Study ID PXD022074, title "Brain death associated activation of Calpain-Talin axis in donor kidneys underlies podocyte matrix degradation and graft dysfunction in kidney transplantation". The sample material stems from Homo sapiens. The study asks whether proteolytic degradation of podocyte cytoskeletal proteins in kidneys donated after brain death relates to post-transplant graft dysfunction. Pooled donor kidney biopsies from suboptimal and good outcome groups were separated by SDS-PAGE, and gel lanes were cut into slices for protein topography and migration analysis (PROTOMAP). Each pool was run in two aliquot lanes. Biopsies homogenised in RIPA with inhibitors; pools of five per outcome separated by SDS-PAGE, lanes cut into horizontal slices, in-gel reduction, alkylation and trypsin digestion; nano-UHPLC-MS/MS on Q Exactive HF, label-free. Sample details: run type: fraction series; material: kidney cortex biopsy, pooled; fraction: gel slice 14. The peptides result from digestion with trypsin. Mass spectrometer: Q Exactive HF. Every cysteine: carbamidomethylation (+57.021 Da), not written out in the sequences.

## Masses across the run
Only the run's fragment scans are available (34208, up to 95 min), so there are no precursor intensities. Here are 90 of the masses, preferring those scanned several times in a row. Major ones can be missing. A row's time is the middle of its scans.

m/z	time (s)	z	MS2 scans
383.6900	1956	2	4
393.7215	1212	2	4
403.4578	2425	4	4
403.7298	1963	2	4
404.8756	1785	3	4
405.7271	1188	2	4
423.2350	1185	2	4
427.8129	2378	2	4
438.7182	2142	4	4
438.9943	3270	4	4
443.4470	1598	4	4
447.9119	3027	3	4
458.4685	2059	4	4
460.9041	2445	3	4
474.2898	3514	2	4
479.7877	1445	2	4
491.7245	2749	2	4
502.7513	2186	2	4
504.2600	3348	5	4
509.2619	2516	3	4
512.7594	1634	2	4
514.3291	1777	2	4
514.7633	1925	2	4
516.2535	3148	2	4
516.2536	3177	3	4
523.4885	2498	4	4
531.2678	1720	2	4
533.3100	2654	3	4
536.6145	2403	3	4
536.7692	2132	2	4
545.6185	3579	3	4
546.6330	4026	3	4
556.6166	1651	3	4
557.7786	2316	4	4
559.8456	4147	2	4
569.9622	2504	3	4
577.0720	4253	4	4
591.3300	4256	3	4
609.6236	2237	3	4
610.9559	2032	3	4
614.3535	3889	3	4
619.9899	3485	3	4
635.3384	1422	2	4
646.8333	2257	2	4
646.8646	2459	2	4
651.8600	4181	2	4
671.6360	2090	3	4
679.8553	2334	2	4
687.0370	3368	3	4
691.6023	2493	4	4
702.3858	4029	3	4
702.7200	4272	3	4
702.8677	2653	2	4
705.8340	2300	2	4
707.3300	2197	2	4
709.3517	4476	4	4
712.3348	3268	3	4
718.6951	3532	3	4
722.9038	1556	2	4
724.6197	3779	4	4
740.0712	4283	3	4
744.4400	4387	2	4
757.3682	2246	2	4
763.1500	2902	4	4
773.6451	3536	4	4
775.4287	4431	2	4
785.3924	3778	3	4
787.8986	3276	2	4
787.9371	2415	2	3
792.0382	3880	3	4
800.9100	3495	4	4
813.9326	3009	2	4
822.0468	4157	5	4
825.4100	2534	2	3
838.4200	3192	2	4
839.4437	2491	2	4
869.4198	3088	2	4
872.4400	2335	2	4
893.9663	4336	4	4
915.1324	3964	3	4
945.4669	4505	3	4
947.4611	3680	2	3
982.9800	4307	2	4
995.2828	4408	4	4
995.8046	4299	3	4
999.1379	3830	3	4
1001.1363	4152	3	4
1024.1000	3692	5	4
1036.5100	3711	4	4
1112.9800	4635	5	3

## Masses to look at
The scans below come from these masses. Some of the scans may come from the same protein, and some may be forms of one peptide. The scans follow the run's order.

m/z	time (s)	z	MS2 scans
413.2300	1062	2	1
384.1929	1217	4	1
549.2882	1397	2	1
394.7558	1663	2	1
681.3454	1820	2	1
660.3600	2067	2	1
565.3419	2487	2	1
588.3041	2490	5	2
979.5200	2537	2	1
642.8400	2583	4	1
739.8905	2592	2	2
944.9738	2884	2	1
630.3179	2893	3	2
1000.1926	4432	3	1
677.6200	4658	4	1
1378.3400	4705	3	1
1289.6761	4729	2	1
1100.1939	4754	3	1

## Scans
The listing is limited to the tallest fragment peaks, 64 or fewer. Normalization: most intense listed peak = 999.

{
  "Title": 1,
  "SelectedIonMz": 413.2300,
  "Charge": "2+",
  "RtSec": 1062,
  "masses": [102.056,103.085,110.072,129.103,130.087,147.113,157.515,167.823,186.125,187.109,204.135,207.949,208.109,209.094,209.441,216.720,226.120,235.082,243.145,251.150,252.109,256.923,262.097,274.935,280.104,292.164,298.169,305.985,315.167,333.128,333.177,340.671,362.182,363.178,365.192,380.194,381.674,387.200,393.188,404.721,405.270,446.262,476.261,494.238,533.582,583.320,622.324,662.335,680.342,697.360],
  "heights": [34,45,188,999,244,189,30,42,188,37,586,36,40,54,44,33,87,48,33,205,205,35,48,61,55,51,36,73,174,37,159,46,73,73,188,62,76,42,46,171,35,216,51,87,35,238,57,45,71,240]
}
Interpreted peaks:
y1 +K: 147.113
y2 +G: 204.135
y3 +E: 333.177
y4 +L: 446.262
y5 +H: 583.320
y5++: 292.164
y6 +N: 697.360
b2 +KN: 243.145
b5 +HLE: 622.324
y1-H2O: 129.103
y1-NH3: 130.087
y2-H2O: 186.125
y2-NH3: 187.109
y3-H2O: 315.167
y6-NH3: 680.342
y6-NH3++: 340.671
b2-NH3: 226.120
b3-NH3: 363.178
b4-NH3: 476.261
b6-NH3: 662.335
parent-NH3++: 404.721
internal HL: 251.150
internal NH: 252.109
internal HLE-H2O: 362.182
internal NHL: 365.192
internal HLE: 380.194
internal NHLE: 494.238
Imm-E: 102.056
Imm-H: 110.072
Candidates:
* KNHLEGK (0.90)

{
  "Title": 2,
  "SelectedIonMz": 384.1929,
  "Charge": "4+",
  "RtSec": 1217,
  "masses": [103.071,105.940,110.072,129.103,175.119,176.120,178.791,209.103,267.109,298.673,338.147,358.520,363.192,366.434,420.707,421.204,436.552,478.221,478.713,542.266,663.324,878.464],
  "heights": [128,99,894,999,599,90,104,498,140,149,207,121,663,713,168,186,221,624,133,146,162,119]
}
Interpreted peaks:
y1 +R: 175.119
y4++ +HQR: 298.673
y5++ +E: 363.192
y6++ +D: 420.707
y7++ +D: 478.221
y8++ +K: 542.266
y10++ +EL: 663.324
y11++++ +H: 366.434
b2 +AH: 209.103
b3 +E: 338.147
internal HE: 267.109
Imm-H: 110.072
y1 13C: 176.120
Candidates:
* AHELKDDEHQRR (0.99)

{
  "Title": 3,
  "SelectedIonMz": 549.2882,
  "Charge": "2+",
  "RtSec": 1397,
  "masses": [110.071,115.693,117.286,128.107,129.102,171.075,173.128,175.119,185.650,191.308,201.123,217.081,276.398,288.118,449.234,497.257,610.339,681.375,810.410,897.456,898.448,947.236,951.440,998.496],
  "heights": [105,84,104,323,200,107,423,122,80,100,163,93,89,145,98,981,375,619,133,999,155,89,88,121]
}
Interpreted peaks:
y1 +R: 175.119
y5: 497.257
y6 +L: 610.339
y7 +A: 681.375
y8 +E: 810.410
y9 +S: 897.456
y9++: 449.234
y10 +T: 998.496
b2 +VT: 201.123
a2: 173.128
internal SE: 217.081
internal SEA: 288.118
Imm-H: 110.071
Candidates:
* VTSEALGHAGR (0.99)

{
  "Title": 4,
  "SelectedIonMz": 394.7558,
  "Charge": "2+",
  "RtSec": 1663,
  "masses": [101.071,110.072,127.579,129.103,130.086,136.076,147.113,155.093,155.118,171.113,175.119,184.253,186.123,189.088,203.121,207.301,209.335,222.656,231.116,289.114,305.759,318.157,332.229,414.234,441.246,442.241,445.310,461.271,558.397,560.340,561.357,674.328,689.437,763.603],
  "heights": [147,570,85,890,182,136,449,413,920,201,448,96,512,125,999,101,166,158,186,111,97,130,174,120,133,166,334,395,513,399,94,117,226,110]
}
Interpreted peaks:
y1 +K: 147.113
y3 +GK: 332.229
y4 +I: 445.310
y5 +L: 558.397
y6 +M: 689.437
b2 +VM: 231.116
y1-H2O: 129.103
y1-NH3: 130.086
a2: 203.121
Candidates:
* VMLIGKK (0.99)

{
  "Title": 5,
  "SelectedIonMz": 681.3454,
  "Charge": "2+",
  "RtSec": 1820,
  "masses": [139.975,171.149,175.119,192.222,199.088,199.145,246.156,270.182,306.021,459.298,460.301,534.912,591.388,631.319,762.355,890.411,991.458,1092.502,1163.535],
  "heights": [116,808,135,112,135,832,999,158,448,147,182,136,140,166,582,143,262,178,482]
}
Interpreted peaks:
y1 +R: 175.119
y2 +A: 246.156
y6: 631.319
y7 +M: 762.355
y8 +Q: 890.411
y9 +T: 991.458
y10 +T: 1092.502
y11 +A: 1163.535
b2 +VV: 199.145
b3 +A: 270.182
a2: 171.149
Candidates:
* VVATTQMQAADAR (0.99)

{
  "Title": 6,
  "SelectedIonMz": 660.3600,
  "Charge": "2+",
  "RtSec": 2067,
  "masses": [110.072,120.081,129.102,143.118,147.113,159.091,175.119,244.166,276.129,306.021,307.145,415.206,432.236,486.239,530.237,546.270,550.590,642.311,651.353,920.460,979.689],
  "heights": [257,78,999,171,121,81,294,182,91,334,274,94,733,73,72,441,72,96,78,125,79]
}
Interpreted peaks:
y1 +K: 147.113
y2 +C: 307.145
y5 +PAA: 546.270
y8 +FLN: 920.460
y1-H2O: 129.102
parent-H2O++: 651.353
Imm-F: 120.081
Candidates:
* KATVFLNPAACK (0.90)

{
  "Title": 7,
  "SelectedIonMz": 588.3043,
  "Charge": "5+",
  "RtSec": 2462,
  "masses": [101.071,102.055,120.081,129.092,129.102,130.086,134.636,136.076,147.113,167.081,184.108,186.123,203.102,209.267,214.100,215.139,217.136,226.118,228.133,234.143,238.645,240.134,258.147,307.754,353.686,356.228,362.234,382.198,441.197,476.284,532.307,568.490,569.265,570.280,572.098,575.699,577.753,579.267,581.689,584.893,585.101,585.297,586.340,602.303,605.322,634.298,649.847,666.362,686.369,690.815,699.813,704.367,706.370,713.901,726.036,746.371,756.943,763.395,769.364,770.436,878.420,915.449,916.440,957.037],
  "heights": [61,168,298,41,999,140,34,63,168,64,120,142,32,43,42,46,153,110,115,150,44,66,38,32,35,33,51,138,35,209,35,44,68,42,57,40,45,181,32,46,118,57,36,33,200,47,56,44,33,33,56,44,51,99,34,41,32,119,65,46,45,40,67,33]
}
Interpreted peaks: no assignments
Candidates: unidentified

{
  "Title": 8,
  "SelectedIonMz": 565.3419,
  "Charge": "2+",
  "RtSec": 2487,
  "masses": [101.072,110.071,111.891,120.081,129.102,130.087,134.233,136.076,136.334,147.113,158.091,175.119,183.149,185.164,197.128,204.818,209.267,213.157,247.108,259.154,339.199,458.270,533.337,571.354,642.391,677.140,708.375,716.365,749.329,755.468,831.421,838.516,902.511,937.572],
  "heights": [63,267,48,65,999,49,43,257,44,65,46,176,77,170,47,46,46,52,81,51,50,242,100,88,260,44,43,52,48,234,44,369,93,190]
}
Interpreted peaks:
y1 +R: 175.119
y4 +PSV: 458.270
y5 +L: 571.354
y6 +A: 642.391
y7 +L: 755.468
y8 +M[+15.9949]: 902.511
y1-NH3: 158.091
y8-CH4SO: 838.516
parent-CH4SO++: 533.337
Candidates:
* KVM[+15.9949]LALPSVR (0.99)

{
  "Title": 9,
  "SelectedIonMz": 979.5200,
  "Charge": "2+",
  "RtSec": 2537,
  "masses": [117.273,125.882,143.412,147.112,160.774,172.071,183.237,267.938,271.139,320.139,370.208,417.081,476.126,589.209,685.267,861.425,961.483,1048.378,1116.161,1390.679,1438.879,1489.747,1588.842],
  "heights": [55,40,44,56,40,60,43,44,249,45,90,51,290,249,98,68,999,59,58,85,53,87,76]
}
Interpreted peaks:
y1 +K: 147.112
y7: 861.425
y12: 1390.679
y13 +V: 1489.747
y14 +V: 1588.842
b2 +NG: 172.071
b3 +V: 271.139
b4 +V: 370.208
Candidates:
* NGVVVVATSNRPPEDLYK (0.90)

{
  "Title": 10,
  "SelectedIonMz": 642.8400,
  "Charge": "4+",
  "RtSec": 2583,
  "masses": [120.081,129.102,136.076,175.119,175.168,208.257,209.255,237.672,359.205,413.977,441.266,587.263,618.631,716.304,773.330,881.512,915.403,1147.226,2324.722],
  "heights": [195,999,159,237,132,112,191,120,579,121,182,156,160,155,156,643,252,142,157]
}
Interpreted peaks:
y8: 881.512
y8++: 441.266
b5: 587.263
b6 +E: 716.304
b8 +AQ: 915.403
y1-H2O: 129.102
Imm-F: 120.081
Candidates:
* RAACQEAQVFGN[+0.9840]QLIPPNAQVKK (0.30)
* RAACQEAQVFGNQLIPPNAQVKK isolated at M+1 (0.20)
* RAACQEAQVFGNQ[+0.9840]LIPPNAQVKK (0.10)
* none of these (0.40)

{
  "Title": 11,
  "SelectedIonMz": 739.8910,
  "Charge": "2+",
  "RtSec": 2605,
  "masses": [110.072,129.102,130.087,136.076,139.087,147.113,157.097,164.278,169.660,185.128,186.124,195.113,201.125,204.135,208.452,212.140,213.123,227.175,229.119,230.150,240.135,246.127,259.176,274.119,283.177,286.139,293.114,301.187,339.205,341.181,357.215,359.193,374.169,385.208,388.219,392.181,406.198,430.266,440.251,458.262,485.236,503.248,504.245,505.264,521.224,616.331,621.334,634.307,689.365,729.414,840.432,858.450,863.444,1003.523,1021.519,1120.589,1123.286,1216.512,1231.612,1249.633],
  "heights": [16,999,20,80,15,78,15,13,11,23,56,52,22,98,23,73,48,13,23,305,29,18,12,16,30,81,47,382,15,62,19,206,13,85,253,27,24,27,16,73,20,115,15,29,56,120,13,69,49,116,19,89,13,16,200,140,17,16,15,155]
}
Interpreted peaks:
y1 +K: 147.113
y2 +G: 204.135
y3 +P: 301.187
y4 +S: 388.219
y5 +D: 503.248
y6 +L: 616.331
y7 +L: 729.414
y8 +E: 858.450
y9 +Y: 1021.519
y10 +V: 1120.589
y11 +E: 1249.633
y12++ +K: 689.365
b2 +TK: 230.150
b3 +E: 359.193
b4 +V: 458.262
b7 +YEL: 863.444
y1-H2O: 129.102
y1-NH3: 130.087
y2-H2O: 186.124
y3-H2O: 283.177
y5-H2O: 485.236
y11-H2O: 1231.612
b2-H2O: 212.140
b2-NH3: 213.123
b3-H2O: 341.181
b4-H2O: 440.251
a4: 430.266
internal EV-CO: 201.125
internal LL: 227.175
internal EV: 229.119
internal YE: 293.114
internal KEV-H2O: 339.205
internal KEV: 357.215
internal EVY-H2O: 374.169
internal EVY: 392.181
internal YEL: 406.198
internal VYEL: 505.264
internal EVYE: 521.224
Imm-Y: 136.076
Candidates:
* TKEVYELLDSPGK (0.99)

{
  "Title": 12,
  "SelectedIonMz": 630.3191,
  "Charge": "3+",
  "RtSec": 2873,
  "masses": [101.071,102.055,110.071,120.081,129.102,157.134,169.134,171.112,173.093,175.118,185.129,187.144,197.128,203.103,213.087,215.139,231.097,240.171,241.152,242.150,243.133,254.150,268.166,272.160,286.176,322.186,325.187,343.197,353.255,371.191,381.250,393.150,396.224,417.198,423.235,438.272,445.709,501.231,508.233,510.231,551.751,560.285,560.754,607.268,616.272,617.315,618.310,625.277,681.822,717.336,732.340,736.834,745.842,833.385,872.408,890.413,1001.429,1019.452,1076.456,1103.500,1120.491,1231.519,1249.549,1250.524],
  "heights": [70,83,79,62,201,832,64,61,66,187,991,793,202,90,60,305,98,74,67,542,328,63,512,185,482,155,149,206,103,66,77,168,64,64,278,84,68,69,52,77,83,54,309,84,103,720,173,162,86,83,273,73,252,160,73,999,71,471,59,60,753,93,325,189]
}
Interpreted peaks:
y1 +R: 175.118
y2 +F: 322.186
y3 +T: 423.235
y5 +GH: 617.315
y6 +D: 732.340
y7 +T: 833.385
y7++: 417.198
y8 +G: 890.413
y8++: 445.709
y9 +E: 1019.452
y9++: 510.231
y10 +T: 1120.491
y10++: 560.754
y11 +E: 1249.549
y11++: 625.277
y12++ +L: 681.822
y13++ +A: 717.336
y14++ +G: 745.842
b2 +LA: 185.129
b3 +T: 286.176
y8-H2O: 872.408
y9-H2O: 1001.429
y9-H2O++: 501.231
y10-H2O++: 551.751
y11-H2O: 1231.519
y11-H2O++: 616.272
y14-H2O++: 736.834
b3-H2O: 268.166
b4-H2O: 381.250
b5-H2O: 438.272
a2: 157.134
internal LG: 171.112
internal AT: 173.093
internal TL-CO: 187.144
internal TL-H2O: 197.128
internal ET-CO: 203.103
internal ET-H2O: 213.087
internal TL: 215.139
internal ET: 231.097
internal LGA: 242.150
internal LE: 243.133
internal TLG-H2O: 254.150
internal TLG: 272.160
internal ATLG: 343.197
internal GALE: 371.191
Imm-E: 102.055
Imm-H: 110.071
Imm-F: 120.081
Candidates:
* LATLGALETEGTDGHTFR (0.99)

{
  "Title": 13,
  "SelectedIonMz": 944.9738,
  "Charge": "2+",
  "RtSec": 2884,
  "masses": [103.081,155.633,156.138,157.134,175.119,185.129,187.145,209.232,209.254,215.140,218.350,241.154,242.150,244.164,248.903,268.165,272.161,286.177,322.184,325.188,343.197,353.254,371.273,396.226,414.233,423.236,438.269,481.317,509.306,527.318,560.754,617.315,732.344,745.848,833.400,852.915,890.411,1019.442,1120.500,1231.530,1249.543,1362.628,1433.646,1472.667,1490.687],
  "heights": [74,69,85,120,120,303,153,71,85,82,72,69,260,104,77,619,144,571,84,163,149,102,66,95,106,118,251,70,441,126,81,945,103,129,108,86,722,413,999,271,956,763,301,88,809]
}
Same neutral mass as scan 12, at another charge and at about the same time. Recurring here: that scan's y6, y7, y8, y9, y10, y10++, y11 and y14++.
Interpreted peaks:
y1 +R: 175.119
y2 +F: 322.184
y3 +T: 423.236
y5 +GH: 617.315
y6 +D: 732.344
y7 +T: 833.400
y8 +G: 890.411
y9 +E: 1019.442
y10 +T: 1120.500
y10++: 560.754
y11 +E: 1249.543
y12 +L: 1362.628
y14 +GA: 1490.687
y14++: 745.848
y16++ +TL: 852.915
b2 +LA: 185.129
b3 +T: 286.177
b6 +LGA: 527.318
y11-H2O: 1231.530
y14-H2O: 1472.667
b3-H2O: 268.165
b5-H2O: 438.269
b6-H2O: 509.306
a2: 157.134
internal TL-CO: 187.145
internal TL: 215.140
internal LGA: 242.150
internal TLG: 272.161
internal ATLG: 343.197
Candidates:
* LATLGALETEGTDGHTFR (0.99)

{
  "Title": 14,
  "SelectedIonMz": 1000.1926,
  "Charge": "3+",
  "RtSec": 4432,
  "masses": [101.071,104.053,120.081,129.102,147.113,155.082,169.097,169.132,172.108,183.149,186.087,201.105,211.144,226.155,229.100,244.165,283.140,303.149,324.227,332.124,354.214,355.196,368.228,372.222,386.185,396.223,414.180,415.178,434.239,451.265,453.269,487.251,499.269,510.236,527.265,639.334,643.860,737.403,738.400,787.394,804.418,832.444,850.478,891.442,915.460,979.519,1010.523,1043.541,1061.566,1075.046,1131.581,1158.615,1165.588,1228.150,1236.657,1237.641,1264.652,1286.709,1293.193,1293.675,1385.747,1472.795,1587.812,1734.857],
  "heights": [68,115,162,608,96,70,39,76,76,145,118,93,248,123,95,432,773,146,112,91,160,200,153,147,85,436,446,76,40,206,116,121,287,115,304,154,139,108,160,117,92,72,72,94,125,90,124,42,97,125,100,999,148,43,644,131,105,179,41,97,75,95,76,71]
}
Interpreted peaks:
y1 +K: 147.113
y2 +P: 244.165
y3 +Q: 372.222
y4 +D: 487.251
y7 +AFV: 804.418
y8 +S: 891.442
y10 +GL: 1061.566
y11 +P: 1158.615
y12 +K: 1286.709
y12++: 643.860
y14 +SV: 1472.795
y15 +D: 1587.812
y19++: 1010.523
y20++ +E: 1075.046
y21++ +L: 1131.581
y23++ +PI: 1236.657
y24++ +L: 1293.193
y26++ +GQ: 1385.747
b2 +MP: 229.100
b4 +GQ: 414.180
b5 +L: 527.265
b7 +PI: 737.403
b8 +L: 850.478
b9 +E: 979.519
b11 +GE: 1165.588
b12 +V: 1264.652
y1-H2O: 129.102
y2-H2O: 226.155
y3-H2O: 354.214
y3-NH3: 355.196
y7-NH3: 787.394
y10-H2O: 1043.541
y23-NH3++: 1228.150
b5-NH3: 510.236
a2: 201.105
a4: 386.185
a5: 499.269
internal PG: 155.082
internal LP-CO: 183.149
internal GQ: 186.087
internal LP: 211.144
internal PGQ: 283.140
internal LPI: 324.227
internal PGQL: 396.223
internal EGEV: 415.178
internal PILE: 453.269
internal PILEGE: 639.334
Imm-Q: 101.071
Imm-M: 104.053
Imm-F: 120.081
Candidates:
* MPGQLPILEGEVFDSVKPGLSAFVDQPK (0.99)

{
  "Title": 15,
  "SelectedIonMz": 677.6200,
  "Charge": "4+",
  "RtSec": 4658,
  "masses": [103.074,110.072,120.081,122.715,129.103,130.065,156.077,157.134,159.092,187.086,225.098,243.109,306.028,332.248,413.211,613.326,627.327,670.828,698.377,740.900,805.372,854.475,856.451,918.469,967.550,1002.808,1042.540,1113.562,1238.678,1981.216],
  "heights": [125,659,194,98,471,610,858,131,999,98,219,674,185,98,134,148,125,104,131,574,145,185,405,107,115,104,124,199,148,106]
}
Interpreted peaks:
y1 +H: 156.077
y2 +S: 243.109
y4 +GI: 413.211
y6 +SL: 613.326
y8 +LQ: 854.475
y9 +L: 967.550
y14++: 740.900
b6: 698.377
b8 +TG: 856.451
b9 +W: 1042.540
b10 +A: 1113.562
y2-H2O: 225.098
b17-NH3++: 918.469
Imm-H: 110.072
Imm-F: 120.081
Imm-W: 159.092
Candidates:
* KVNNIETGWALGATFHLLQSLGISH isolated at M+1 (0.90)

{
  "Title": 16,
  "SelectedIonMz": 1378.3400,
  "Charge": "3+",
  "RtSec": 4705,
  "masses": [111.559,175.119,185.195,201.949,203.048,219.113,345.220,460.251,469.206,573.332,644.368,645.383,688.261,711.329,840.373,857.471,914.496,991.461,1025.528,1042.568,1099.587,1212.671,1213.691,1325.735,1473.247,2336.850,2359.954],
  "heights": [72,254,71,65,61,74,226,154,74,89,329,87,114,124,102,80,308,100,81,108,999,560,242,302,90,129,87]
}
Interpreted peaks:
y1 +R: 175.119
y3 +VA: 345.220
y4 +D: 460.251
y5 +L: 573.332
y6 +A: 644.368
y8 +NV: 857.471
y9 +G: 914.496
y10 +Q: 1042.568
y11 +G: 1099.587
y12 +L: 1212.671
y13 +I: 1325.735
b2 +AF: 219.113
y10-NH3: 1025.528
b9-H2O: 991.461
internal PENQ: 469.206
internal PDLSCD: 688.261
internal PENQEL: 711.329
Candidates:
* AFVGWYN[+0.9840]GLPENQELEPDLSCDTAVILGQGNVALDVAR isolated at M+1 (0.65)
* AFVGWYNGLPENQELEPDLSCDTAVILGQGNVALDVAR isolated at M+2 (0.10)
* AFVGWYNGLPEN[+0.9840]QELEPDLSCDTAVILGQGNVALDVAR isolated at M+1 (0.10)
* none of these (0.15)

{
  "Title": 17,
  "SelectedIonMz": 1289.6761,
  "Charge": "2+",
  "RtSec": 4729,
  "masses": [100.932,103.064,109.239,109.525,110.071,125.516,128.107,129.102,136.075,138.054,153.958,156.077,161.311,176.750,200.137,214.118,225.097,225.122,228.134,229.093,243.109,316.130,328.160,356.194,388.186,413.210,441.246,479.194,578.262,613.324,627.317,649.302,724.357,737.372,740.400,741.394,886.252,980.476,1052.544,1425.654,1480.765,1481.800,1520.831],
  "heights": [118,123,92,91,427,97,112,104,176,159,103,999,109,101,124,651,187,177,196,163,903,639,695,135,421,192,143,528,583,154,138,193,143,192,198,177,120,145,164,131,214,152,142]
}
Interpreted peaks:
y1 +H: 156.077
y2 +S: 243.109
y3 +I: 356.194
y4 +G: 413.210
y6 +SL: 613.324
y7 +Q: 741.394
y14: 1480.765
b2 +VN: 214.118
b3 +N: 328.160
b4 +I: 441.246
y2-H2O: 225.097
y7-NH3: 724.357
internal NI-CO: 200.137
internal NI: 228.134
internal NN: 229.093
Imm-H: 110.071
Candidates:
* VNNIETGWALGATFHLLQSLGISH (0.90)

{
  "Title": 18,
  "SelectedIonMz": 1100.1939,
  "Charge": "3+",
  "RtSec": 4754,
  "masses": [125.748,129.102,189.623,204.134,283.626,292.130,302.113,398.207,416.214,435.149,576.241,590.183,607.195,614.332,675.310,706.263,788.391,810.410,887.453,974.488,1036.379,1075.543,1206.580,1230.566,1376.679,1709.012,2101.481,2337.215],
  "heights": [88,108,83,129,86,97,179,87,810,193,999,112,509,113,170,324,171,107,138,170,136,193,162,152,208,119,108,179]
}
Interpreted peaks: no assignments
Candidates: no confident match

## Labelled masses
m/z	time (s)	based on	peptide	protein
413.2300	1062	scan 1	KNHLEGK	PAICS
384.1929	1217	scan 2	AHELKDDEHQRR	AFG1L
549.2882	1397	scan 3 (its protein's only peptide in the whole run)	VTSEALGHAGR	CRPPA (rests on one peptide)
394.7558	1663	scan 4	VMLIGKK	BAG1
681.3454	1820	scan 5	VVATTQMQAADAR	ANPEP
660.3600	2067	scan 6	KATVFLNPAACK	AGK
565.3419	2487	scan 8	KVM[+15.9949]LALPSVR	PPP1R7
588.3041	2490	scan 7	unknown	-
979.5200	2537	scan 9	NGVVVVATSNRPPEDLYK	AFG1L
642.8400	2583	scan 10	RAACQEAQVFGN[+0.9840]QLIPPNAQVKK (only a guess)	AGK, if the peptide is right
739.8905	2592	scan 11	TKEVYELLDSPGK	PAICS
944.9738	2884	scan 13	LATLGALETEGTDGHTFR	ENTPD5
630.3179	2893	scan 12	LATLGALETEGTDGHTFR	ENTPD5
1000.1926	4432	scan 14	MPGQLPILEGEVFDSVKPGLSAFVDQPK	ENTPD5
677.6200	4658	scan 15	KVNNIETGWALGATFHLLQSLGISH isolated at M+1	ENTPD5
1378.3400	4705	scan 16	AFVGWYN[+0.9840]GLPENQELEPDLSCDTAVILGQGNVALDVAR isolated at M+1 (uncertain)	FDXR
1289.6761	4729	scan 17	VNNIETGWALGATFHLLQSLGISH	ENTPD5
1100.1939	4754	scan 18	unknown	-

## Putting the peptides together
- Scans 1 and 11: 2 peptides of Bifunctional phosphoribosylaminoimidazole carboxylase/phosphoribosylaminoimidazole succinocarboxamide synthetase (PAICS, P22234). These scans cover residues 18-30 and 47-53 of its 425 residues.
- Scans 2 and 9: 2 peptides of AFG1-like ATPase (AFG1L, Q8WV93). These scans cover residues 85-96 and 236-253 of its 481 residues.
- Scans 12, 13, 14, 15 and 17: 4 peptides of Nucleoside diphosphate phosphatase ENTPD5 (ENTPD5, O75356). These scans cover residues 71-98, 252-269 and 404-428 of its 428 residues.